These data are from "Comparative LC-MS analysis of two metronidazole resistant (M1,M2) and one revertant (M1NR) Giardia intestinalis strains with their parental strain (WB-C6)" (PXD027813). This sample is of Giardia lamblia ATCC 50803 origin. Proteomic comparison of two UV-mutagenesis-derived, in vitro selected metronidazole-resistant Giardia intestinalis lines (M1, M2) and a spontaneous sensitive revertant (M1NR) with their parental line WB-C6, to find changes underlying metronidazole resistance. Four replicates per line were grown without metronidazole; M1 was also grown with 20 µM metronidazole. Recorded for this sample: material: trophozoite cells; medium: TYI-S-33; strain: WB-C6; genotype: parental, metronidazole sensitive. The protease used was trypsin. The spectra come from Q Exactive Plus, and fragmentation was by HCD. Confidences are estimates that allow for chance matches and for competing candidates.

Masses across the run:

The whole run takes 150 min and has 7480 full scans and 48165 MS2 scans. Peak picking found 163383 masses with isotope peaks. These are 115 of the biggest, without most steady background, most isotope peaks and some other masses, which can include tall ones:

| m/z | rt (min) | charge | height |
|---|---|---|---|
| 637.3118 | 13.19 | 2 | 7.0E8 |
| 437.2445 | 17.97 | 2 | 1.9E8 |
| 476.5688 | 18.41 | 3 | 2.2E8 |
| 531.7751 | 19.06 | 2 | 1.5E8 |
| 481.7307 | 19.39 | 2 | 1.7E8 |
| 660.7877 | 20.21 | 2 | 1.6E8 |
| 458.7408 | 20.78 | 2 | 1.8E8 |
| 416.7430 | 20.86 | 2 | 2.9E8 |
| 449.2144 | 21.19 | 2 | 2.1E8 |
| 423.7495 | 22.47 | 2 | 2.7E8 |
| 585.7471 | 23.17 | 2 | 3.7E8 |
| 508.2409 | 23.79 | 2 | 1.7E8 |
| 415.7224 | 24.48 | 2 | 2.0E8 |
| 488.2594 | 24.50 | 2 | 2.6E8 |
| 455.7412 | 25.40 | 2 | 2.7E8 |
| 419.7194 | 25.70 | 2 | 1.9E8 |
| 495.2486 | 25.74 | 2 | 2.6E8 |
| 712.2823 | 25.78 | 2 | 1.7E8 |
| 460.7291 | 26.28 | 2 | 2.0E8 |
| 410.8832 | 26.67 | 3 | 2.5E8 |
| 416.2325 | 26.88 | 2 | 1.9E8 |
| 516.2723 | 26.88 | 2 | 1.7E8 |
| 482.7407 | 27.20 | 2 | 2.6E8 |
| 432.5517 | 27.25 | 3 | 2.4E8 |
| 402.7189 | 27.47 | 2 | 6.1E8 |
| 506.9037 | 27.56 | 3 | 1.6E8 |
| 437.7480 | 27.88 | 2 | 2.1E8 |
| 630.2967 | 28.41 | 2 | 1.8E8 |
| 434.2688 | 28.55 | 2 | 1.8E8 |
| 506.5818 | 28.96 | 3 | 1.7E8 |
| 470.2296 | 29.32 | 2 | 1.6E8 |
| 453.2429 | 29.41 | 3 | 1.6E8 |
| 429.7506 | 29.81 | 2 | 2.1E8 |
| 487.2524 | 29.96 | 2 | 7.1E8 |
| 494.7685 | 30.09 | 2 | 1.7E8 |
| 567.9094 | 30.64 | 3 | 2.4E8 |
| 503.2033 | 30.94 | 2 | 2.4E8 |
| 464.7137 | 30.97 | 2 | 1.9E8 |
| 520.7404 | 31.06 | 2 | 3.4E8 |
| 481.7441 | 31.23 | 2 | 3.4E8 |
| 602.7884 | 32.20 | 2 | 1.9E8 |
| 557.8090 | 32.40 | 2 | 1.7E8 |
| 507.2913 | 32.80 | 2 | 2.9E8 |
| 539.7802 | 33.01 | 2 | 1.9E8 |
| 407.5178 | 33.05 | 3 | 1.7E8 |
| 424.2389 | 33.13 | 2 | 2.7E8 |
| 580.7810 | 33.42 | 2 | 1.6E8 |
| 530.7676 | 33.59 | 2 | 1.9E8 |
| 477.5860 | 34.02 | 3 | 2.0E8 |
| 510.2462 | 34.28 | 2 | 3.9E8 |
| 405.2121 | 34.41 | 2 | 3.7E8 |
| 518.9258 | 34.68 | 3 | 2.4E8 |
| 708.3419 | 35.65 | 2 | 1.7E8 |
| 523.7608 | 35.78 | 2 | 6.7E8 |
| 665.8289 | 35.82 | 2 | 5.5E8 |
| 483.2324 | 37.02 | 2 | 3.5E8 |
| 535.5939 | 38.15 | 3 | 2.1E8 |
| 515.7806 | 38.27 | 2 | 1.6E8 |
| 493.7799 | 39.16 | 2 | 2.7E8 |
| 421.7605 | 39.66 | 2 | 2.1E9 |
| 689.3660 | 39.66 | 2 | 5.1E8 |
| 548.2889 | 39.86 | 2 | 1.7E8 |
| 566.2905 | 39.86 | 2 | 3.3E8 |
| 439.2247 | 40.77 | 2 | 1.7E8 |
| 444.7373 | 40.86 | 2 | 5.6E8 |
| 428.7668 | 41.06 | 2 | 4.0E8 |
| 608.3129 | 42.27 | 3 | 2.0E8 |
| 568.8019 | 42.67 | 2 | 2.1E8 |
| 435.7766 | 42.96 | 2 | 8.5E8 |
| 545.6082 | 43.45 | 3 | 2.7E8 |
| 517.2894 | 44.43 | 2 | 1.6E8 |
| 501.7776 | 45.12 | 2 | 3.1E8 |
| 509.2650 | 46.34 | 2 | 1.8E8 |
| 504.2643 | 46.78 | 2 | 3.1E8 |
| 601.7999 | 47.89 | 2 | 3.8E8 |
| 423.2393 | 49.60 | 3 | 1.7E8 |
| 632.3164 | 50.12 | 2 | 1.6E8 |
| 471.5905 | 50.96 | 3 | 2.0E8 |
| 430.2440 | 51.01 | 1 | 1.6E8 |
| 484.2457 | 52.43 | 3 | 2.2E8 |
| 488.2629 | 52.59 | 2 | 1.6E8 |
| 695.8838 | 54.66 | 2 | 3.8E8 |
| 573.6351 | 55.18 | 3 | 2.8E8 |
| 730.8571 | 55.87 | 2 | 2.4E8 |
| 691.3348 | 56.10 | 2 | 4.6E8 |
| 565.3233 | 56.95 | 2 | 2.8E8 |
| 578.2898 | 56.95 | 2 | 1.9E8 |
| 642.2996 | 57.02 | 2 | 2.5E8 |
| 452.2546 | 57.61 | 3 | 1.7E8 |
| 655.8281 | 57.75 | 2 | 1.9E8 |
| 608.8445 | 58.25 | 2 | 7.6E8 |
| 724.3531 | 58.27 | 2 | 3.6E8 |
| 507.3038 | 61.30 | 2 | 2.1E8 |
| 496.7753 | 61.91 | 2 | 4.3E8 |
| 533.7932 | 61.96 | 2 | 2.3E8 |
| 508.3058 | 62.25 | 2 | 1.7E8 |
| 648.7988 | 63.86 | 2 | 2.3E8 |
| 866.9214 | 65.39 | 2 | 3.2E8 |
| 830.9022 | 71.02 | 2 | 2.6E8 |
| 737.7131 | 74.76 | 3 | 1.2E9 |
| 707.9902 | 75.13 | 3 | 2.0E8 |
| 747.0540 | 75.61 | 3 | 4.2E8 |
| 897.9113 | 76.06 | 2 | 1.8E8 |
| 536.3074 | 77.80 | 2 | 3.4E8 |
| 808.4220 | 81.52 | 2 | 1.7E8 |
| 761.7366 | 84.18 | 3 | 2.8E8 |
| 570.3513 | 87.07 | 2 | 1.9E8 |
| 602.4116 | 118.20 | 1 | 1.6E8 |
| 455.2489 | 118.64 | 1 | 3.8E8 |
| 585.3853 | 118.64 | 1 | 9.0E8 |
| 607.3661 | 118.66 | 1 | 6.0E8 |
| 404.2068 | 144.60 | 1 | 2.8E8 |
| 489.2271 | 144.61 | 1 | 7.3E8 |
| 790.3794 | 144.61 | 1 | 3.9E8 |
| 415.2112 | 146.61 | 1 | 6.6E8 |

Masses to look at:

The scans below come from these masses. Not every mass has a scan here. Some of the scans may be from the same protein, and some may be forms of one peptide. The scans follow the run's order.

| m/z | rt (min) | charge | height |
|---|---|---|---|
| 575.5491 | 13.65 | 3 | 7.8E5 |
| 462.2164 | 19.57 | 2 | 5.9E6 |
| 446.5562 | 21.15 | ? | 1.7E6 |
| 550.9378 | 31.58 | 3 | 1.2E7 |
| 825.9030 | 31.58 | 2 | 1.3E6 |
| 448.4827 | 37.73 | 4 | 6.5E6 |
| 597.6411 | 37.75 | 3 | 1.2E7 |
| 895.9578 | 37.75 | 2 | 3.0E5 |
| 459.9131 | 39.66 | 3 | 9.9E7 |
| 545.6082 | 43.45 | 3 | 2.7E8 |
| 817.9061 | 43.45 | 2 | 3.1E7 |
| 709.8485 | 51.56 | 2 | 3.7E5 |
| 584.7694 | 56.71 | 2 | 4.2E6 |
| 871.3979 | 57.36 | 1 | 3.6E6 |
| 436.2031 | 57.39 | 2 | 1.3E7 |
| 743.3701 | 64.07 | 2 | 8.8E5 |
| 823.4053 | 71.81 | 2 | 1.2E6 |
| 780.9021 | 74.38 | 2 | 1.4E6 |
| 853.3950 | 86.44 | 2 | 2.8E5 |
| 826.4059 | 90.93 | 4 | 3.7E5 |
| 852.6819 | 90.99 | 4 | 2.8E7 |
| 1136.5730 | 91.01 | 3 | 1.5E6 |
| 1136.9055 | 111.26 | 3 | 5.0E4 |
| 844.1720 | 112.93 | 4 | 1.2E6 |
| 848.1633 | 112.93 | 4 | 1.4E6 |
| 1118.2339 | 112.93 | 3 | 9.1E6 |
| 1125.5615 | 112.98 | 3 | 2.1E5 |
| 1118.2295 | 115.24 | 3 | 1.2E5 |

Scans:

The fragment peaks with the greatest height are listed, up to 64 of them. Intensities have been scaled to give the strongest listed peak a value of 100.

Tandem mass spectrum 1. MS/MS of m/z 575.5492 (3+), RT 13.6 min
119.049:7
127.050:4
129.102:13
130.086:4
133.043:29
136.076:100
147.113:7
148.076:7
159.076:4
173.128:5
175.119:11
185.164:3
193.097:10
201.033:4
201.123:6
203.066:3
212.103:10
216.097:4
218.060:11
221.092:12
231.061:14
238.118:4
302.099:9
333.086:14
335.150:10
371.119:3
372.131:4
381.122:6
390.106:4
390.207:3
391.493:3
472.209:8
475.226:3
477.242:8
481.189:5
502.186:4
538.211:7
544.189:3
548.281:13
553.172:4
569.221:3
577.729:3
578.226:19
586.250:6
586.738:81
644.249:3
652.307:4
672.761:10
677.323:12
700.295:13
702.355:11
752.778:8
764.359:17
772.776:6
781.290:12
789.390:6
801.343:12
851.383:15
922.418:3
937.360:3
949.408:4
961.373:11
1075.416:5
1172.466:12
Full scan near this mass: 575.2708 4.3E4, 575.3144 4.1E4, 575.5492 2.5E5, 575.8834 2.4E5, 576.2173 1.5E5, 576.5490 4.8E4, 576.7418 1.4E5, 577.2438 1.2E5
Peaks accounted for: 133.043 = imm. C(cam) | 136.076 = imm. Y | 175.119 = y1 | 193.097 = a2 | 212.103 = int PN | 216.097 = int TN | 218.060 = int GC(+57.02) | 221.092 = b2 | 333.086 = int C(+57.02)GD | 335.150 = y2 | 372.131 = int PNC(+57.02) | 381.122 = b3 | 390.106 = int GC(+57.02)GD | 472.209 = y3 | 481.189 = y7++ | 502.186 = y12+++ | 538.211 = y8++ | 553.172 = b5 | 569.221 = y4-NH3 | 577.729 = y9-H2O++ | 578.226 = y9-NH3++ | 586.250 = y4 | 586.738 = y9++ | 644.249 = y10++ | 672.761 = y11++ | 700.295 = y5 | 752.778 = y12++ | 772.776 = y13-NH3++ | 781.290 = y13++ | 801.343 = y6 | 961.373 = y7 | 1075.416 = y8 | 1172.466 = y9
Best match: YGC(+57.02)GDPNC(+57.02)TNNHC(+57.02)R
Certainty: 99%
Alternative assignments: none close

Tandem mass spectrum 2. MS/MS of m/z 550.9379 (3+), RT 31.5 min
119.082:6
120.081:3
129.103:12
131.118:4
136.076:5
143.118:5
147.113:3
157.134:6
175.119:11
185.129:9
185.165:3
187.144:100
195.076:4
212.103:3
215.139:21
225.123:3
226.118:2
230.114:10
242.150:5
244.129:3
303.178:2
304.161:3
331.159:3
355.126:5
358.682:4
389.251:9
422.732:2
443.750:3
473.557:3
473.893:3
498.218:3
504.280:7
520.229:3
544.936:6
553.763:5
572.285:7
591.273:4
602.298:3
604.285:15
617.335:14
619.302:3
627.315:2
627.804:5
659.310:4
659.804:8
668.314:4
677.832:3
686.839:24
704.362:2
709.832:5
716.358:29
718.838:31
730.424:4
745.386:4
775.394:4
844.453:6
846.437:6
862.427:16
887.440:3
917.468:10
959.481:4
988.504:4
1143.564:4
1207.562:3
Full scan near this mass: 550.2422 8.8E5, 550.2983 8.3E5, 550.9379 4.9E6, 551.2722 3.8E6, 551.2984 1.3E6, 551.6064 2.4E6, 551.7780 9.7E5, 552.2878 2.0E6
Peaks accounted for: 175.119 = y1 | 187.144 = a2 | 212.103 = int TQ-H2O | 215.139 = b2 | 230.114 = int TQ | 244.129 = y4-NH3++ | 331.159 = int TQT | 358.682 = y6++ | 389.251 = y3 | 422.732 = y7++ | 504.280 = y4 | 544.936 = p-H2O+++ | 553.763 = y9++ | 572.285 = y10-CH4SO++ | 604.285 = y10++ | 619.302 = y5 | 659.310 = y11-H2O++ | 659.804 = y11-NH3++ | 668.314 = y11++ | 686.839 = y12-CH4SO++ | 709.832 = y12-H2O++ | 716.358 = y6 | 718.838 = y12++ | 844.453 = y7 | 959.481 = y8 | 1143.564 = y10-CH4SO | 1207.562 = y10
Best match: TLTQTM(+15.99)DKPDDLTR
Certainty: 99%
Alternative assignments: none close

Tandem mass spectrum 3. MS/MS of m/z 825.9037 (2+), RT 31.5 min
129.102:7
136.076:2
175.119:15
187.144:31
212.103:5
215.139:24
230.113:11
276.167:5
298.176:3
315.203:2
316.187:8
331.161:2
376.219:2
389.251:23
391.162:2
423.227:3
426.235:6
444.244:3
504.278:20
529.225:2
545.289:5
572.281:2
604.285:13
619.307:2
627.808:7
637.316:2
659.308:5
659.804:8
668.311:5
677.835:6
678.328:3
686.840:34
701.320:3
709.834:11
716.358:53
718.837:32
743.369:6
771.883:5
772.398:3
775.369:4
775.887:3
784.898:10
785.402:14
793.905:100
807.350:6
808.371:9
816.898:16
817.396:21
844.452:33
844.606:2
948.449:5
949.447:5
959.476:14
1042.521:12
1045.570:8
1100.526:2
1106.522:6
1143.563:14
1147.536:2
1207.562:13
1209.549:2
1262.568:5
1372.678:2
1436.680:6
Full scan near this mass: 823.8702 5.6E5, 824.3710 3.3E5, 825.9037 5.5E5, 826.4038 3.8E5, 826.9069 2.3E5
The same neutral mass as scan 2, in a different charge state and at about the same time. Recurring here: that scan's y5, y6, y7, y8, y10, y10++, y11++ and y12++.
Peaks accounted for: 175.119 = y1 | 187.144 = a2 | 212.103 = int TQ-H2O | 215.139 = b2 | 230.113 = int TQ | 276.167 = y2 | 298.176 = b3-H2O | 316.187 = b3 | 331.161 = int TQT | 389.251 = y3 | 391.162 = int M(+15.99)DK | 426.235 = b4-H2O | 444.244 = b4 | 504.278 = y4 | 545.289 = b5 | 604.285 = y10++ | 619.307 = y5 | 659.308 = y11-H2O++ | 659.804 = y11-NH3++ | 668.311 = y11++ | 686.840 = y12-CH4SO++ | 709.834 = y12-H2O++ | 716.358 = y6 | 718.837 = y12++ | 793.905 = p-CH4SO++ | 807.350 = b7 | 816.898 = p-H2O++ | 817.396 = p-NH3++ | 844.452 = y7 | 959.476 = y8 | 1042.521 = y9-CH4SO | 1106.522 = y9 | 1143.563 = y10-CH4SO | 1147.536 = b10 | 1207.562 = y10 | 1262.568 = b11 | 1372.678 = y12-CH4SO | 1436.680 = y12
Best match: TLTQTM(+15.99)DKPDDLTR
Certainty: 99%
Alternative assignments: none close

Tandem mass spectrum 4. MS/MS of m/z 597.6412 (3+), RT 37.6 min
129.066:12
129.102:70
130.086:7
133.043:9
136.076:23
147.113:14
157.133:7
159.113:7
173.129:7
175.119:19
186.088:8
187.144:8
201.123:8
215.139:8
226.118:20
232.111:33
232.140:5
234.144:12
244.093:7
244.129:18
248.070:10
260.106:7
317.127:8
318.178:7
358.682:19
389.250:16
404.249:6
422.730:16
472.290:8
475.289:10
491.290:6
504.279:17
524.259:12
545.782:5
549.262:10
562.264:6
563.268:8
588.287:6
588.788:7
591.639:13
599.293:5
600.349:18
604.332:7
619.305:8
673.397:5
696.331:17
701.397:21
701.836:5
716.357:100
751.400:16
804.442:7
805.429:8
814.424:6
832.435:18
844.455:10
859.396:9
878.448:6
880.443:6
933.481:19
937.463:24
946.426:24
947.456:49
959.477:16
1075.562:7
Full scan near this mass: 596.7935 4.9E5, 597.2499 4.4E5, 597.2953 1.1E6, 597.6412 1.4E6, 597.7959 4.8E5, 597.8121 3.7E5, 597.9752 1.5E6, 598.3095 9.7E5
Relative to scan 3, this peptide measures about 140.11 Da heavier. Shared peaks include that scan's y1, y3, y4, y5, y6, y7 and y8. Moved by the same mass: scan 3's b7 to 947.456 (b8 here).
Peaks accounted for: 175.119 = y1 | 187.144 = int TL-CO | 215.139 = int TL | 244.129 = y4-NH3++ | 358.682 = y6++ | 389.250 = y3 | 422.730 = y7++ | 472.290 = b4 | 504.279 = y4 | 591.639 = p-H2O+++ | 600.349 = b5 | 619.305 = y5 | 673.397 = a6 | 701.397 = b6 | 701.836 = b12++ | 716.357 = y6 | 804.442 = a7 | 814.424 = b7-H2O | 832.435 = b7 | 844.455 = y7 | 947.456 = b8 | 959.477 = y8 | 1075.562 = b9
Best match: RTLTQTMDKPDDLTR
Certainty: 99%
Alternative assignments: none close

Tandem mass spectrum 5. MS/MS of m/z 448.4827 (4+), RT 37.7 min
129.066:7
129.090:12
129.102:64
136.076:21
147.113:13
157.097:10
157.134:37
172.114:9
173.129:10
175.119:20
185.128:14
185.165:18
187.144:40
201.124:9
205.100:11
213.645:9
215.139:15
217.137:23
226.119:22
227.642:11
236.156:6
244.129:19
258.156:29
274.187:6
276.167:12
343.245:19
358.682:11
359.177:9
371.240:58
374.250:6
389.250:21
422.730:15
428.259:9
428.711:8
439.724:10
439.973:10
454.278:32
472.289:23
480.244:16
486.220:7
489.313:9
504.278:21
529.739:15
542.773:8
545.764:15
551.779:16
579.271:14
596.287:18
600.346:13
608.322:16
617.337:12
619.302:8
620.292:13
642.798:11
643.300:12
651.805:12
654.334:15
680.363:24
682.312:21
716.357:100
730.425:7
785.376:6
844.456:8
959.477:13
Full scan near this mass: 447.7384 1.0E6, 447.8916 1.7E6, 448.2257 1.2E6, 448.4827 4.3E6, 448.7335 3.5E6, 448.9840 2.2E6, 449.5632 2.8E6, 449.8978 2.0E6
Same neutral mass as scan 4, at another charge and at about the same time. The peaks in common include that scan's y3, y4, y5, y6, y6++, y7, y7++ and y8.
Peaks accounted for: 175.119 = y1 | 187.144 = int TL-CO | 215.139 = int TL | 227.642 = b4-H2O++ | 244.129 = y4-NH3++ | 258.156 = b2 | 276.167 = y2 | 343.245 = a3 | 358.682 = y6++ | 371.240 = b3 | 389.250 = y3 | 422.730 = y7++ | 454.278 = b4-H2O | 472.289 = b4 | 480.244 = y8++ | 504.278 = y4 | 545.764 = y9++ | 596.287 = y10++ | 600.346 = b5 | 619.302 = y5 | 651.805 = y11-NH3++ | 716.357 = y6 | 844.456 = y7 | 959.477 = y8
Best match: RTLTQTMDKPDDLTR
Certainty: 99%
Alternative assignments: none close

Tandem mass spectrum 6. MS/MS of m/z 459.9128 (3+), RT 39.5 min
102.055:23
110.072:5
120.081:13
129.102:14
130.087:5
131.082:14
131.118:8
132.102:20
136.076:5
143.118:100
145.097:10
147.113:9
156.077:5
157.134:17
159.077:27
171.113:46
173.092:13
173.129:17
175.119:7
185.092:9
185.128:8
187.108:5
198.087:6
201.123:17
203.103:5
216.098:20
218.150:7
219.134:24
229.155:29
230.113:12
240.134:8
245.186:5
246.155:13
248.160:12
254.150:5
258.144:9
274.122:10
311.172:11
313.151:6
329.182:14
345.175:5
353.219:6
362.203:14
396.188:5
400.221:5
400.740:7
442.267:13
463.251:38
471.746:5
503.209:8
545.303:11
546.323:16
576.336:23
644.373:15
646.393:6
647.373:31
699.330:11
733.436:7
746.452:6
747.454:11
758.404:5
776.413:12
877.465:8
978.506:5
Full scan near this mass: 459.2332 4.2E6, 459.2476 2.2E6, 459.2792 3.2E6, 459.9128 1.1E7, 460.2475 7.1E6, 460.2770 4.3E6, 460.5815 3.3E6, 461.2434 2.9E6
Peaks accounted for: 102.055 = imm. E | 129.102 = y1-H2O | 130.087 = y1-NH3 | 131.082 = int SA-CO | 143.118 = a2 | 147.113 = y1 | 157.134 = int AL-CO | 159.077 = int SA | 171.113 = b2 | 173.092 = y3-NH3++ | 185.092 = int TT-H2O | 185.128 = int AL | 187.108 = int VS | 198.087 = int TN-H2O | 203.103 = int TT | 216.098 = int TN | 230.113 = int SAA | 240.134 = b3-H2O | 248.160 = y2 | 258.144 = b3 | 311.172 = b4-H2O | 329.182 = b4 | 345.175 = y3-NH3 | 362.203 = y3 | 400.221 = b5 | 463.251 = y4 | 576.336 = y5 | 647.373 = y6 | 758.404 = y7-H2O | 776.413 = y7 | 877.465 = y8 | 978.506 = y9
Best match: AVSAATTEALTNTK
Certainty: 70%
Alternative assignments: TVGAATTEALTNTK (prob. 15%)

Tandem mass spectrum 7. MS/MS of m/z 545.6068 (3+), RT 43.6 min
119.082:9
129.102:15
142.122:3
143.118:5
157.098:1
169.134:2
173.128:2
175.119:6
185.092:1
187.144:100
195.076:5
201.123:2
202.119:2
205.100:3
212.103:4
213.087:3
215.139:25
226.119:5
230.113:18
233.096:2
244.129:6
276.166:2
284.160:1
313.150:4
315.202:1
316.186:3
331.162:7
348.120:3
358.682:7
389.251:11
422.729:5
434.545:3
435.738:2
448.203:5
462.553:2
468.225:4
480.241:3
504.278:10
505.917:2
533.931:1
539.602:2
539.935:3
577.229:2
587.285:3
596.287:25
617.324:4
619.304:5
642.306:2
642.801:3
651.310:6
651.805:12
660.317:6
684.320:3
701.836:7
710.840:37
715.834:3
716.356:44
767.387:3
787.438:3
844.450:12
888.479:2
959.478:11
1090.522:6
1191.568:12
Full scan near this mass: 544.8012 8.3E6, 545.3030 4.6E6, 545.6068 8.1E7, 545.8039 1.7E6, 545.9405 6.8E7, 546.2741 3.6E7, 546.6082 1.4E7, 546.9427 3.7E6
Relative to scan 2, this peptide measures about 15.99 Da lighter. Recurring here: scan 2's y3, y4, y5, y6, y6++, y7, y7++ and y8. Shifted by that mass, divided by the ion's charge: scan 2's y10 to 1191.568, y10++ to 596.287, y11++ to 660.317, y12++ to 710.840.
Peaks accounted for: 175.119 = y1 | 185.092 = int PD-CO | 187.144 = a2 | 202.119 = int TQ-CO | 205.100 = int TM-CO | 212.103 = int TQ-H2O | 213.087 = int PD | 215.139 = b2 | 230.113 = int TQ | 233.096 = int TM | 244.129 = y4-NH3++ | 276.166 = y2 | 313.150 = int TQT-H2O | 316.186 = b3 | 331.162 = int TQT | 348.120 = int TMD | 358.682 = y6++ | 389.251 = y3 | 422.729 = y7++ | 480.241 = y8++ | 504.278 = y4 | 539.602 = p-H2O+++ | 539.935 = p-NH3+++ | 587.285 = y10-H2O++ | 596.287 = y10++ | 619.304 = y5 | 651.310 = y11-H2O++ | 651.805 = y11-NH3++ | 660.317 = y11++ | 701.836 = y12-H2O++ | 710.840 = y12++ | 716.356 = y6 | 767.387 = y13++ | 844.450 = y7 | 959.478 = y8 | 1090.522 = y9 | 1191.568 = y10
Best match: TLTQTMDKPDDLTR
Certainty: 99%
Alternative assignments: none close

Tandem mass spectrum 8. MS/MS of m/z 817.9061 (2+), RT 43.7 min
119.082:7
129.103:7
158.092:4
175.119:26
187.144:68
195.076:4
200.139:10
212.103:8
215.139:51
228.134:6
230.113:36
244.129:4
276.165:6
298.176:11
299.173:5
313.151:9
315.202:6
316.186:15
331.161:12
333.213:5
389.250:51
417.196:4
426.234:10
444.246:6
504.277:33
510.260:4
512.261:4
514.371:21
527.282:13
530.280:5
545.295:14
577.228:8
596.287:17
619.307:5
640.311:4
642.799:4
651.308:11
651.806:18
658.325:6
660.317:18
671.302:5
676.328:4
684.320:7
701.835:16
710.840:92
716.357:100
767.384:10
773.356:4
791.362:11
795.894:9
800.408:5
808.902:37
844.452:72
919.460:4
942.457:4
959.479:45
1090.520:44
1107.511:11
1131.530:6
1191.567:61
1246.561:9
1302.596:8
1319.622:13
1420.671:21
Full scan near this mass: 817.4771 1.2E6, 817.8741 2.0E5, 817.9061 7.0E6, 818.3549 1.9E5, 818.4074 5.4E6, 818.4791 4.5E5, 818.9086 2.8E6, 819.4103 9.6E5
The same neutral mass as scan 7, in a different charge state and at about the same time. Shared peaks include scan 7's y7, y8, y9, y10, y10++, y11++, y12++ and y13++.
Peaks accounted for: 158.092 = y1-NH3 | 175.119 = y1 | 187.144 = a2 | 212.103 = int TQ-H2O | 215.139 = b2 | 230.113 = int TQ | 244.129 = int DK | 276.165 = y2 | 298.176 = b3-H2O | 313.151 = int TQT-H2O | 316.186 = b3 | 331.161 = int TQT | 389.250 = y3 | 426.234 = b4-H2O | 444.246 = b4 | 504.277 = y4 | 527.282 = b5-H2O | 545.295 = b5 | 596.287 = y10++ | 619.307 = y5 | 651.308 = y11-H2O++ | 651.806 = y11-NH3++ | 658.325 = b6-H2O | 660.317 = y11++ | 676.328 = b6 | 701.835 = y12-H2O++ | 710.840 = y12++ | 716.357 = y6 | 767.384 = y13++ | 773.356 = b7-H2O | 791.362 = b7 | 808.902 = p-H2O++ | 844.452 = y7 | 919.460 = b8 | 942.457 = y8-NH3 | 959.479 = y8 | 1090.520 = y9 | 1131.530 = b10 | 1191.567 = y10 | 1246.561 = b11 | 1302.596 = y11-NH3 | 1319.622 = y11 | 1420.671 = y12
Best match: TLTQTMDKPDDLTR
Certainty: 99%
Alternative assignments: none close

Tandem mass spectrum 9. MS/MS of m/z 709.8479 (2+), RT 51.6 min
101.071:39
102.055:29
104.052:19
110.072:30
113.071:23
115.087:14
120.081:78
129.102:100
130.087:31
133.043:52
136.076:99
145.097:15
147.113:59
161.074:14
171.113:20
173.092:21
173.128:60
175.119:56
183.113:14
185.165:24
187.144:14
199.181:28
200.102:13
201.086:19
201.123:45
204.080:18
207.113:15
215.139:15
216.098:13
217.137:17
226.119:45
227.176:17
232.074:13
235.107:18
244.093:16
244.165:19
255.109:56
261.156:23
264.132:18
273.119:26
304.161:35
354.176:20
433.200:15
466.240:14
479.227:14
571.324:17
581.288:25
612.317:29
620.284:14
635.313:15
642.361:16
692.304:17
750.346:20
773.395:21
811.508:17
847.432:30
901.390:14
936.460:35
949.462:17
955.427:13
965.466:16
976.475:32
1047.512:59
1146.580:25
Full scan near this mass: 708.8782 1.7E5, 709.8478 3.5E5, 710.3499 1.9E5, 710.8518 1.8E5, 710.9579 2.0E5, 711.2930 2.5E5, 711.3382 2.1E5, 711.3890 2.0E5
Peaks accounted for: 101.071 = imm. Q | 102.055 = imm. E | 129.102 = y1-H2O | 130.087 = y1-NH3 | 147.113 = y1 | 255.109 = b3-H2O | 273.119 = b3 | 354.176 = b4-H2O | 847.432 = y7 | 976.475 = y8 | 1047.512 = y9 | 1146.580 = y10
Best match: NGTVAEGSEQWIK
Certainty: 90%
Alternative assignments: none close

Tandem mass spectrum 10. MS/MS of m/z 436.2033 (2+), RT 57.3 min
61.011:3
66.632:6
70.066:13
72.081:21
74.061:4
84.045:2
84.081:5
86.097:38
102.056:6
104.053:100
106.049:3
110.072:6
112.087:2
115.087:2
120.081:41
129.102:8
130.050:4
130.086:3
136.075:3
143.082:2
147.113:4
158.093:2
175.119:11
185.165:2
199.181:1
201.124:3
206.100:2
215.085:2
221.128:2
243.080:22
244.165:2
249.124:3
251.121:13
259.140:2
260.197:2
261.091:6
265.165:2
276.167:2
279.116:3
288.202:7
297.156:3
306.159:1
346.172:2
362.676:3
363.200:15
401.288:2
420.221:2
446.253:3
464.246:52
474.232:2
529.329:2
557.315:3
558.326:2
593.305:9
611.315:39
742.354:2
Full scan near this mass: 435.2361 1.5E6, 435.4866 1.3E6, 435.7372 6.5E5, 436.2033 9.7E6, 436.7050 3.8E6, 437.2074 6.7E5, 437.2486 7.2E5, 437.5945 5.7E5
Peaks accounted for: 74.061 = imm. T | 102.056 = a1 | 104.053 = imm. M | 112.087 = imm. R-NH3 | 120.081 = imm. F | 130.050 = b1 | 158.093 = y1-NH3 | 175.119 = y1 | 221.128 = int FT-CO | 243.080 = b2-H2O | 249.124 = int FT | 251.121 = int MF-CO | 259.140 = y2-NH3 | 261.091 = b2 | 276.167 = y2 | 279.116 = int MF | 297.156 = y5-H2O++ | 306.159 = y5++ | 346.172 = y3-NH3 | 362.676 = y6-H2O++ | 363.200 = y3 | 464.246 = y4 | 593.305 = y5-H2O | 611.315 = y5 | 742.354 = y6
Best match: (+42.01)-SMFTSTR
Certainty: 99%
Alternative assignments: none close

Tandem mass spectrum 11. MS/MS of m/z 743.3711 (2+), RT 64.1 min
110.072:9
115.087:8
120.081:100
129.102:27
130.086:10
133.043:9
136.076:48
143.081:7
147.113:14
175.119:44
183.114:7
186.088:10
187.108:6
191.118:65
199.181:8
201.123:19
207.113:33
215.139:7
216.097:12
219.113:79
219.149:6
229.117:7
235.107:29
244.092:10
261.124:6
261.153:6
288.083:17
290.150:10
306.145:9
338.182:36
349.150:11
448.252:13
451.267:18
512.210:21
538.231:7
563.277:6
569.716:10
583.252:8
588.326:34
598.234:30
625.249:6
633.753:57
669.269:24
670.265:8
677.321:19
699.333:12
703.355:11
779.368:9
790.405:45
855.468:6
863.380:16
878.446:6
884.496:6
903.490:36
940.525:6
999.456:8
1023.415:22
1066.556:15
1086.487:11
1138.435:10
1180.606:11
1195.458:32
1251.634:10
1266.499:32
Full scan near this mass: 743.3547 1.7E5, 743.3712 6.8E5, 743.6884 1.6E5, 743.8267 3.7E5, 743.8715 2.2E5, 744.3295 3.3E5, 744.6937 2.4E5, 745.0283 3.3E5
Peaks accounted for: 136.076 = imm. Y | 175.119 = y1 | 207.113 = a2 | 235.107 = b2 | 306.145 = b3 | 349.150 = int YAN | 448.252 = y4 | 563.277 = y5 | 583.252 = b5 | 677.321 = y6 | 699.333 = y12-NH3++ | 790.405 = y7 | 903.490 = y8 | 1066.556 = y9 | 1180.606 = y10 | 1251.634 = y11
Best match: AYANYILNDSVSR
Certainty: 99%
Alternative assignments: none close

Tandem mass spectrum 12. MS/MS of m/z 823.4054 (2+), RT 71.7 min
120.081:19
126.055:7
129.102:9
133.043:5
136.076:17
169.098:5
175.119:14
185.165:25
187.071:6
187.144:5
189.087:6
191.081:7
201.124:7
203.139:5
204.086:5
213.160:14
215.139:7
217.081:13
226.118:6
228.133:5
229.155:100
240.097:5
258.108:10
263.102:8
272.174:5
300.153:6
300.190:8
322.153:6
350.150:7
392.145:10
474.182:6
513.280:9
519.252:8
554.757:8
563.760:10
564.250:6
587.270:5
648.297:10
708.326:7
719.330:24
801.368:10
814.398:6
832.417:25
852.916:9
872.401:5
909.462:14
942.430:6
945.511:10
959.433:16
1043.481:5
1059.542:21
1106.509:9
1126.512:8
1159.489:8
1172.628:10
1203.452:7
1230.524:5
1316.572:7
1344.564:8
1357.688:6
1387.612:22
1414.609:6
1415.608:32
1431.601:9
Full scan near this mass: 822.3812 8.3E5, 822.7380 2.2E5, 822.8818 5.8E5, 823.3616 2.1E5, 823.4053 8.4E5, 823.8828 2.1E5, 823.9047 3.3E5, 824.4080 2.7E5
Peaks accounted for: 175.119 = y1 | 189.087 = a2 | 217.081 = b2 | 474.182 = b4 | 519.252 = y5 | 587.270 = b5 | 648.297 = y6 | 719.330 = y7 | 814.398 = b7 | 832.417 = y8 | 909.462 = b8-H2O | 945.511 = y9 | 1059.542 = y10 | 1172.628 = y11
Best match: SEEQLNLLAETAGDR
Certainty: 99%
Alternative assignments: none close

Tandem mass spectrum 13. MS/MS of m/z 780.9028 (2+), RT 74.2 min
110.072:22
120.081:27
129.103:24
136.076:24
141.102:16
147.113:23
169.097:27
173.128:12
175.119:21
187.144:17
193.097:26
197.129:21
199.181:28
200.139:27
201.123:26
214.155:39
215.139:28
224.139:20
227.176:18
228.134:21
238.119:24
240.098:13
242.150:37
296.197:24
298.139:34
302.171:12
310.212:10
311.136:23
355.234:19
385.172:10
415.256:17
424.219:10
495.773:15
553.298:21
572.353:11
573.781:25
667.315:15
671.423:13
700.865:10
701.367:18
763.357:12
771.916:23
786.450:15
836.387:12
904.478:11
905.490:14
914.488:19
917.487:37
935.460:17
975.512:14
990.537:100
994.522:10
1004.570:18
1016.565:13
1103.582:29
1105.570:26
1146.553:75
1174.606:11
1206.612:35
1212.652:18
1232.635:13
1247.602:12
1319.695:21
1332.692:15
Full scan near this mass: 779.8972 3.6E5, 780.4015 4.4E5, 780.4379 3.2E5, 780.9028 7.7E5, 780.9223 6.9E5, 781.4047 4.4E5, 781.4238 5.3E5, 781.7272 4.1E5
Peaks accounted for: 129.103 = y1-H2O | 147.113 = y1 | 173.128 = a2 | 201.123 = b2 | 296.197 = b3-H2O | 415.256 = b4 | 573.781 = y10++ | 1146.553 = y10 | 1247.602 = y11
Best match: LSLTPDDLSTEEIK
Certainty: 90%
Alternative assignments: none close

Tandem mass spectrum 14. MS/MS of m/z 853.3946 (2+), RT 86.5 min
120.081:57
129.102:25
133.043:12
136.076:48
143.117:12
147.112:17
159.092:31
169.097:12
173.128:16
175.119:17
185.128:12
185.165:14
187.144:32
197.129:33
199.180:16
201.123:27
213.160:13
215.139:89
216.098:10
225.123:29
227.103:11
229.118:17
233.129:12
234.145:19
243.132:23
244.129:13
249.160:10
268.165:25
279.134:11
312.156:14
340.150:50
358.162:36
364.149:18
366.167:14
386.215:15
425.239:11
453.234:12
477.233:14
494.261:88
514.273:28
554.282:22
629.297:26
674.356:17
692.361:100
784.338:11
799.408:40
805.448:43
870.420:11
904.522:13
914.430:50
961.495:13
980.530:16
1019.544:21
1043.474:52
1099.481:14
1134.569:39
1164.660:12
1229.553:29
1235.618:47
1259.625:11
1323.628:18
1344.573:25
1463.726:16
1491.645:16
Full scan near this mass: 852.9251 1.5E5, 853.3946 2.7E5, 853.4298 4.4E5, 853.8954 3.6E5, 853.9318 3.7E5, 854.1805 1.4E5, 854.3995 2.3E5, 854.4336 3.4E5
Peaks accounted for: 120.081 = imm. F | 159.092 = imm. W | 175.119 = y1 | 187.144 = a2 | 197.129 = b2-H2O | 215.139 = b2 | 364.149 = int TFD | 386.215 = y4 | 477.233 = b4 | 514.273 = y5 | 629.297 = y6 | 799.408 = y8 | 914.430 = y9 | 1043.474 = y10 | 1229.553 = y11 | 1344.573 = y12 | 1491.645 = y13
Best match: ITFDWEDGIDQGGPR
Certainty: 99%
Alternative assignments: none close

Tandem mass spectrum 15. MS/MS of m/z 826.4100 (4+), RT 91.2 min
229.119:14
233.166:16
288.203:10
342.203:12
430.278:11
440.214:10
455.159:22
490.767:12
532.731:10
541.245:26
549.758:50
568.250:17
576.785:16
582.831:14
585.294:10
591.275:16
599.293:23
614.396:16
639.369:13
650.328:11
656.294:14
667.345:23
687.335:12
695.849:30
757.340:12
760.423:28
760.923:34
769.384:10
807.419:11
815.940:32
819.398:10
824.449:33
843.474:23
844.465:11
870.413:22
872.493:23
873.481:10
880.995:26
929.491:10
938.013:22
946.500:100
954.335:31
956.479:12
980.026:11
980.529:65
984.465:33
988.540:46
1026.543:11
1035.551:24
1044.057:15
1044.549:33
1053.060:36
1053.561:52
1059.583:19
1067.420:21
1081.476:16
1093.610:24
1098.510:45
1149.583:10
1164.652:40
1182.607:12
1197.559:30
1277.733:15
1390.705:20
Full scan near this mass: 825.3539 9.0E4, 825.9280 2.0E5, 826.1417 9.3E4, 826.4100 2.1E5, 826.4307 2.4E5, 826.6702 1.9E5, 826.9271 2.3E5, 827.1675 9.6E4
Peaks accounted for: 288.203 = y2 | 430.278 = y4 | 490.767 = y9++ | 582.831 = y11++ | 614.396 = y6 | 639.369 = y12++ | 760.423 = y14++ | 760.923 = y14++ isotope | 815.940 = y15-NH3++ | 824.449 = y15++ | 843.474 = y8 | 880.995 = y16++ | 929.491 = y17-NH3++ | 938.013 = y17++ | 980.026 = y18-NH3++ | 980.529 = y9 | 988.540 = y18++ | 1044.057 = y19-H2O++ | 1044.549 = y19-NH3++ | 1053.060 = y19++ | 1053.561 = y19++ isotope | 1093.610 = y10 | 1164.652 = y11 | 1277.733 = y12
Best match: LAEM(+15.99)GDTHNNVETNLQNQIAIHNDAIAALR
Certainty: 90%
Alternative assignments: none close

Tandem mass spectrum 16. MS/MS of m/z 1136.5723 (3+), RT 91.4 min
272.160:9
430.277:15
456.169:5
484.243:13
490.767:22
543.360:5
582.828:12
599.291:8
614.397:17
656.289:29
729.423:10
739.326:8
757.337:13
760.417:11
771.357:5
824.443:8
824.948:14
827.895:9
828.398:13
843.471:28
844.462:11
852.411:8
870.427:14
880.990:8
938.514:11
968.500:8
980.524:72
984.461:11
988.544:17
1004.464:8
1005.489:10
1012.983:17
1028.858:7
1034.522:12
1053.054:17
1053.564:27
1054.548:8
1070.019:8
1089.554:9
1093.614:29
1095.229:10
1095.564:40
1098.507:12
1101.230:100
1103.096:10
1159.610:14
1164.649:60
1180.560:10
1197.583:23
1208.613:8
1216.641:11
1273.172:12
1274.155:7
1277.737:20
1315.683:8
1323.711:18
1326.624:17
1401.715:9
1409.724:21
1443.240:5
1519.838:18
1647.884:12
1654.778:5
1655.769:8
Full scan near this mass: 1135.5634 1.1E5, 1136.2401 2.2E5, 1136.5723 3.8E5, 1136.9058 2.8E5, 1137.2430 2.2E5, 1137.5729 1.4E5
Peaks accounted for: 272.160 = b3 | 430.277 = y4 | 490.767 = y9++ | 543.360 = y5 | 582.828 = y11++ | 614.397 = y6 | 729.423 = y7 | 760.417 = y14++ | 824.443 = y15++ | 824.948 = y15++ isotope | 843.471 = y8 | 880.990 = y16++ | 980.524 = y9 | 988.544 = y18++ | 1053.054 = y19++ | 1053.564 = y19++ isotope | 1093.614 = y10 | 1159.610 = y21++ | 1164.649 = y11 | 1216.641 = y22++ | 1273.172 = y23++ | 1277.737 = y12 | 1323.711 = y24++ | 1519.838 = y14 | 1647.884 = y15
Best match: SLAEMDDTLNNVETNLQNQIAIHNDAIAALR
Certainty: 99%
Alternative assignments: none close

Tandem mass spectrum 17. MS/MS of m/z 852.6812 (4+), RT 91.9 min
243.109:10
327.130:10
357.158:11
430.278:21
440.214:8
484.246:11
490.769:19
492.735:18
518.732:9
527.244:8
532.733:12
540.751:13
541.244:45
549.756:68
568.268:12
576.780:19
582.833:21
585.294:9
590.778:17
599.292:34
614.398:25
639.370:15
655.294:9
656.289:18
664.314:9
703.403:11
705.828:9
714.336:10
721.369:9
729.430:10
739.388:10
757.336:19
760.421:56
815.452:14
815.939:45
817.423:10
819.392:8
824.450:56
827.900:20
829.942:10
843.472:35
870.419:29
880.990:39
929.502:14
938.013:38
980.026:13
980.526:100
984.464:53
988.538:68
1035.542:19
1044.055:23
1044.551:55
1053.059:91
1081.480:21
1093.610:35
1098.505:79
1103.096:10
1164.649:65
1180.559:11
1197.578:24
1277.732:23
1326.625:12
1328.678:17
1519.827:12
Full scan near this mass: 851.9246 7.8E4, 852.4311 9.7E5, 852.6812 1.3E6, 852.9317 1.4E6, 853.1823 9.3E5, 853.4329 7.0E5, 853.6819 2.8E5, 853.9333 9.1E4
Same neutral mass as scan 16, at another charge and at about the same time. The peaks in common include scan 16's y11++, y12, y14, y14++, y15++, y16++, y18++ and y19++.
Peaks accounted for: 243.109 = int QN | 430.278 = y4 | 490.769 = y9++ | 582.833 = y11++ | 614.398 = y6 | 639.370 = y12++ | 703.403 = y13++ | 729.430 = y7 | 760.421 = y14++ | 815.452 = y15-H2O++ | 815.939 = y15-NH3++ | 824.450 = y15++ | 843.472 = y8 | 880.990 = y16++ | 929.502 = y17-NH3++ | 938.013 = y17++ | 980.026 = y18-NH3++ | 980.526 = y9 | 988.538 = y18++ | 1044.055 = y19-H2O++ | 1044.551 = y19-NH3++ | 1053.059 = y19++ | 1093.610 = y10 | 1164.649 = y11 | 1277.732 = y12 | 1519.827 = y14
Best match: SLAEMDDTLNNVETNLQNQIAIHNDAIAALR
Certainty: 99%
Alternative assignments: none close

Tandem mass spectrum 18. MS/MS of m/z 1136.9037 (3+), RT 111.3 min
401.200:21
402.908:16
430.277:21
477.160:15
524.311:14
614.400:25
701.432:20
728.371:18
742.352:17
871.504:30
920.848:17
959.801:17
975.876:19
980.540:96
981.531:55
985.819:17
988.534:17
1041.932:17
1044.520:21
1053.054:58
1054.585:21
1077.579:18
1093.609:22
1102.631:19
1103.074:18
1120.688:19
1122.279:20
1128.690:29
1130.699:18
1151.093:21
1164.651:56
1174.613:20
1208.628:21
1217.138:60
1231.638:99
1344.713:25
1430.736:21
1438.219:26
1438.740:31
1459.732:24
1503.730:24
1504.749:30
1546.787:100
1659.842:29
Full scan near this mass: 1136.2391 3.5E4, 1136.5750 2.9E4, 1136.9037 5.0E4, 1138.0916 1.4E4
Peaks accounted for: 401.200 = b4 | 430.277 = y4 | 614.400 = y6 | 980.540 = y9 | 988.534 = y18++ | 1053.054 = y19++ | 1093.609 = y10 | 1151.093 = y21-NH3++ | 1164.651 = y11 | 1438.740 = y26++
Best match: SLAEMDDTLNNVETNLQNQIAIHNDAIAALR as its M+1 isotope
Certainty: 80%
Alternative assignments: SLAEMDDTLN(+0.98)NVETNLQNQIAIHNDAIAALR (prob. 5%)

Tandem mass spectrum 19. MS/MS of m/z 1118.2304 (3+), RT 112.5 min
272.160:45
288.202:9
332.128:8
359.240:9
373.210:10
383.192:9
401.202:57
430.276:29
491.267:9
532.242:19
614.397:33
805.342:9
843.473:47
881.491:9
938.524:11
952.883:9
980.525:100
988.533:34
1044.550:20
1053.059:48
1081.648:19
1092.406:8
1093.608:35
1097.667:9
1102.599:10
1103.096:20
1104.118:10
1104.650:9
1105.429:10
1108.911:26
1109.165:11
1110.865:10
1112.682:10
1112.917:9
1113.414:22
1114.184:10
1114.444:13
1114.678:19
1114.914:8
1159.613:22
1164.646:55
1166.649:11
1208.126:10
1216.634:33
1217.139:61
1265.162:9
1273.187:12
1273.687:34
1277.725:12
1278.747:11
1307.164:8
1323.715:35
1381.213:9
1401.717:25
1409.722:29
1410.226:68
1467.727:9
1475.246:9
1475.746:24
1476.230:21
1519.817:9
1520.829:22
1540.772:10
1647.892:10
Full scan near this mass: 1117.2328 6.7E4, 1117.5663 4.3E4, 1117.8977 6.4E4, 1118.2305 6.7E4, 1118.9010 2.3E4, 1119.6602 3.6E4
Peaks accounted for: 272.160 = b3 | 288.202 = y2 | 359.240 = y3 | 373.210 = a4 | 383.192 = b4-H2O | 401.202 = b4 | 430.276 = y4 | 614.397 = y6 | 843.473 = y8 | 980.525 = y9 | 988.533 = y18++ | 1044.550 = y19-NH3++ | 1053.059 = y19++ | 1093.608 = y10 | 1102.599 = y20++ | 1103.096 = y20++ isotope | 1159.613 = y21++ | 1164.646 = y11 | 1277.725 = y12 | 1467.727 = y27-H2O++ | 1519.817 = y14 | 1647.892 = y15
Best match: SLAEM(+15.99)GDTLTNVETNLQNQIAIHNDAIAALR
Certainty: 99%
Alternative assignments: none close

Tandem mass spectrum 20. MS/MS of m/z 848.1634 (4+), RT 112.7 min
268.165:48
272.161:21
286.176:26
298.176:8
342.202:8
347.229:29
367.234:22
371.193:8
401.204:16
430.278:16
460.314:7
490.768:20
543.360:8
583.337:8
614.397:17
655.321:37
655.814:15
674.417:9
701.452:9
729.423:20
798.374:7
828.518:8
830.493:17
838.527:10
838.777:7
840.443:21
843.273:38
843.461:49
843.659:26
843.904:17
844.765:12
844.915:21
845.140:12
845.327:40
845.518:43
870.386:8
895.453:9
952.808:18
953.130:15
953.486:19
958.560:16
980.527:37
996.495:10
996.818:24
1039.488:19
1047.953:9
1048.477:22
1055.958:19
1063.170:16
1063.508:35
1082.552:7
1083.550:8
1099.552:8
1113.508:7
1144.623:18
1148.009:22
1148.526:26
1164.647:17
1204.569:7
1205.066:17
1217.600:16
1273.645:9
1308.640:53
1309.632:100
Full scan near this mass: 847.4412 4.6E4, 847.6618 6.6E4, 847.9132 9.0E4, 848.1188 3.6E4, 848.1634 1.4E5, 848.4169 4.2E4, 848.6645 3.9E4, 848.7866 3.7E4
Compared with scan 15, this peptide measures about 87.01 Da heavier. Shared peaks include that scan's y4, y6, y8, y9, y9++ and y11.
Peaks accounted for: 272.161 = b3 | 371.193 = int DAIA | 401.204 = b4 | 430.278 = y4 | 490.768 = y9++ | 543.360 = y5 | 614.397 = y6 | 729.423 = y7 | 843.461 = y8 | 843.659 = p-H2O++++ | 843.904 = p-NH3++++ | 980.527 = y9 | 1047.953 = b19-H2O++ | 1113.508 = b20++ | 1164.647 = y11
Best match: SLAEM(+15.99)GDTHNNVETNLQNQIAIHNDAIAALR
Certainty: 90%
Alternative assignments: none close

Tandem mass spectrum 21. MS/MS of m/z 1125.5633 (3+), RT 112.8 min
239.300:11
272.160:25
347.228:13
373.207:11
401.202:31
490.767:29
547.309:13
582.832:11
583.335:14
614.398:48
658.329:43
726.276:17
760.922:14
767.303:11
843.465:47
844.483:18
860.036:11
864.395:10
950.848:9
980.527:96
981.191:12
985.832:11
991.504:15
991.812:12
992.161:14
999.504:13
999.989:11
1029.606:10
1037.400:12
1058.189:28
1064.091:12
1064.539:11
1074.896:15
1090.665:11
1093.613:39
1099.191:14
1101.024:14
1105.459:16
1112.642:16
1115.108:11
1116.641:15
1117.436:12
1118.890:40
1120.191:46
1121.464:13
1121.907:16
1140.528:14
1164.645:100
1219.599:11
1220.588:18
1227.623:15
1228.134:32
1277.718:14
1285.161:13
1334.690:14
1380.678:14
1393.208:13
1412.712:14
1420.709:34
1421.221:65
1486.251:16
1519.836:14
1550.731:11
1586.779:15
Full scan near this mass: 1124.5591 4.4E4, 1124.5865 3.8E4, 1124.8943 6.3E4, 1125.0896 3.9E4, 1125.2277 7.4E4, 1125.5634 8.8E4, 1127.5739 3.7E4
Peaks accounted for: 272.160 = b3 | 373.207 = a4 | 401.202 = b4 | 490.767 = y9++ | 547.309 = y10++ | 582.832 = y11++ | 583.335 = y11++ isotope | 614.398 = y6 | 843.465 = y8 | 980.527 = y9 | 1093.613 = y10 | 1164.645 = y11 | 1277.718 = y12 | 1285.161 = y23++ | 1393.208 = y25++ | 1412.712 = y26-H2O++ | 1519.836 = y14
Best match: SLAEMGDTHNNVETNLQNQIAIHNDAIAALR as its M+1 isotope
Certainty: 90%
Alternative assignments: none close

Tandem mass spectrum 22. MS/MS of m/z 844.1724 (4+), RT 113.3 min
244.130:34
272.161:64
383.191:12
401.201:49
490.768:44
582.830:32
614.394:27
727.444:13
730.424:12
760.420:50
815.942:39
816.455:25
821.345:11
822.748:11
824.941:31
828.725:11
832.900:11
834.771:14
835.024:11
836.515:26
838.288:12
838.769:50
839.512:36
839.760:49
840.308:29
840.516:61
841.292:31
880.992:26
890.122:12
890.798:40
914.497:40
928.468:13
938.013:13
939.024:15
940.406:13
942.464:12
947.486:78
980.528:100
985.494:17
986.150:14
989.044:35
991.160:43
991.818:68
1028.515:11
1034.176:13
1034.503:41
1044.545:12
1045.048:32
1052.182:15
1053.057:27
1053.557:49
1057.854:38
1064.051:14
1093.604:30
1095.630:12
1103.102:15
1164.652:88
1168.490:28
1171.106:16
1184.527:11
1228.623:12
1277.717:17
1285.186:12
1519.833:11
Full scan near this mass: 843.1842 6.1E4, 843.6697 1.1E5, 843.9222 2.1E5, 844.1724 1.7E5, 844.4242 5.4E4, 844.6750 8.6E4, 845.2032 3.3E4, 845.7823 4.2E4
Compared with scan 20, the neutral mass is about 15.96 Da lighter. Recurring here: scan 20's b3, b4, y6, y9, y9++ and y11.
Peaks accounted for: 272.161 = b3 | 383.191 = b4-H2O | 401.201 = b4 | 490.768 = y9++ | 582.830 = y11++ | 614.394 = y6 | 760.420 = y14++ | 815.942 = y15-NH3++ | 880.992 = y16++ | 890.798 = y24+++ | 938.013 = y17++ | 980.528 = y9 | 991.818 = y27+++ | 1044.545 = y19-NH3++ | 1053.057 = y19++ | 1053.557 = y19++ isotope | 1093.604 = y10 | 1164.652 = y11 | 1277.717 = y12 | 1285.186 = y23++ | 1519.833 = y14
Best match: SLAEMGDTHNNVETNLQNQIAIHNDAIAALR
Certainty: 90%
Alternative assignments: none close

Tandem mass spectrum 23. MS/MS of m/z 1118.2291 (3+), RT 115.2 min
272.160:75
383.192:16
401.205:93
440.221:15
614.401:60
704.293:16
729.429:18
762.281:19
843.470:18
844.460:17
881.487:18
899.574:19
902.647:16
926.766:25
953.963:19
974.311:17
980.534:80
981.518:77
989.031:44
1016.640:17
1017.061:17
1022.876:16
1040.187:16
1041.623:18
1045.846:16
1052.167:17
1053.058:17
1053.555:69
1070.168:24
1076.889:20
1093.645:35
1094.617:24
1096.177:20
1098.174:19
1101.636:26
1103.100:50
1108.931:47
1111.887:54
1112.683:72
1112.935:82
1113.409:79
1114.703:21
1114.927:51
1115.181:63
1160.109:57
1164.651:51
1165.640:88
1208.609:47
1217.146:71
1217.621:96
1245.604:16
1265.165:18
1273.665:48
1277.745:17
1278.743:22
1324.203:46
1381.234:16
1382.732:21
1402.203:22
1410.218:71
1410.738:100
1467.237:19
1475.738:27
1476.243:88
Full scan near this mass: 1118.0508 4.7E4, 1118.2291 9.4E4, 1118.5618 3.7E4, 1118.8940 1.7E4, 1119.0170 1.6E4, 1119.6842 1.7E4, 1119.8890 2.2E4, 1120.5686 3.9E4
The same precursor as scan 19, but 3 min later. The peaks in common include scan 19's b3, b4, y6, y8, y9, y11, y12 and y19++.
Peaks accounted for: 272.160 = b3 | 383.192 = b4-H2O | 401.205 = b4 | 614.401 = y6 | 729.429 = y7 | 843.470 = y8 | 980.534 = y9 | 1053.058 = y19++ | 1164.651 = y11 | 1277.745 = y12 | 1278.743 = y12 isotope
Best match: SLAEM(+15.99)GDTLTNVETNLQNQIAIHNDAIAALR
Certainty: 90%
Alternative assignments: none close

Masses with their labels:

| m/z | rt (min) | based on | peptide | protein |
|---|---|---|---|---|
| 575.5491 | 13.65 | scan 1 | YGC(+57.02)GDPNC(+57.02)TNNHC(+57.02)R | HECT-type E3 ubiquitin transferase (A8BYQ3) |
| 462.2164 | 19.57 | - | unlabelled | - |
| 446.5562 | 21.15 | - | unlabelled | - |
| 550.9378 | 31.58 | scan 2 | TLTQTM(+15.99)DKPDDLTR | Giardin subunit beta (P15518) |
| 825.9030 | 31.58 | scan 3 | TLTQTM(+15.99)DKPDDLTR | Giardin subunit beta (P15518) |
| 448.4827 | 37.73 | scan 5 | RTLTQTMDKPDDLTR | Giardin subunit beta (P15518) |
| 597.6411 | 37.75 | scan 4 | RTLTQTMDKPDDLTR | Giardin subunit beta (P15518) |
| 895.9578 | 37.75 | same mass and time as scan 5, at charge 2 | RTLTQTMDKPDDLTR | Giardin subunit beta (P15518) |
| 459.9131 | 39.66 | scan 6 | AVSAATTEALTNTK (uncertain) | Giardin subunit beta (P15518), if the peptide is right |
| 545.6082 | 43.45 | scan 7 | TLTQTMDKPDDLTR | Giardin subunit beta (P15518) |
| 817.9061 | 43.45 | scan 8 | TLTQTMDKPDDLTR | Giardin subunit beta (P15518) |
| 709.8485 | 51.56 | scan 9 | NGTVAEGSEQWIK | HECT-type E3 ubiquitin transferase (A8BYQ3) |
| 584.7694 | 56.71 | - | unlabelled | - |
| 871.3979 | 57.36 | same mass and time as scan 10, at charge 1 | (+42.01)-SMFTSTR | Giardin subunit beta (P15518) |
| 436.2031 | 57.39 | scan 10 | (+42.01)-SMFTSTR | Giardin subunit beta (P15518) |
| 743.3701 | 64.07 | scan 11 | AYANYILNDSVSR | HECT-type E3 ubiquitin transferase (A8BYQ3) |
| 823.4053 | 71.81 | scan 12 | SEEQLNLLAETAGDR | HECT-type E3 ubiquitin transferase (A8BYQ3) |
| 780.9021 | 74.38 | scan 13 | LSLTPDDLSTEEIK | HECT-type E3 ubiquitin transferase (A8BYQ3) |
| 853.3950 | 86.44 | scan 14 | ITFDWEDGIDQGGPR | HECT-type E3 ubiquitin transferase (A8BYQ3) |
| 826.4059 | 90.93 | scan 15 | LAEM(+15.99)GDTHNNVETNLQNQIAIHNDAIAALR | a variant or close relative of Giardin subunit beta (P15518) |
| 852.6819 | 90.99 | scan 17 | SLAEMDDTLNNVETNLQNQIAIHNDAIAALR | a variant or close relative of Giardin subunit beta (P15518) |
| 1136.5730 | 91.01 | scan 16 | SLAEMDDTLNNVETNLQNQIAIHNDAIAALR | a variant or close relative of Giardin subunit beta (P15518) |
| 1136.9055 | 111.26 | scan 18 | SLAEMDDTLNNVETNLQNQIAIHNDAIAALR as its M+1 isotope (uncertain) | a variant or close relative of Giardin subunit beta (P15518) |
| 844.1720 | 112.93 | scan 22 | SLAEMGDTHNNVETNLQNQIAIHNDAIAALR | a variant or close relative of Giardin subunit beta (P15518) |
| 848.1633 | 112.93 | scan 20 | SLAEM(+15.99)GDTHNNVETNLQNQIAIHNDAIAALR | a variant or close relative of Giardin subunit beta (P15518) |
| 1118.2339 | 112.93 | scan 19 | SLAEM(+15.99)GDTLTNVETNLQNQIAIHNDAIAALR | a variant or close relative of Giardin subunit beta (P15518) |
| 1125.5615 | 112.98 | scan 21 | SLAEMGDTHNNVETNLQNQIAIHNDAIAALR as its M+1 isotope | a variant or close relative of Giardin subunit beta (P15518) |
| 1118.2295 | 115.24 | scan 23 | SLAEM(+15.99)GDTLTNVETNLQNQIAIHNDAIAALR | a variant or close relative of Giardin subunit beta (P15518) |

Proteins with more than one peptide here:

- Scans 1, 9, 11, 12, 13 and 14: 6 peptides of HECT-type E3 ubiquitin transferase (GL50803_00137754, A8BYQ3). These scans cover residues 15-28, 384-398, 491-504, 617-631, 665-677 and 791-803 of its 950 residues.
- Scans 2, 3, 4, 5, 7, 8, 10, 15, 16, 17, 18, 19, 20, 21, 22 and 23: 7 peptides of Giardin subunit beta (P15518) or of its close relatives. Scan 6 may belong here too.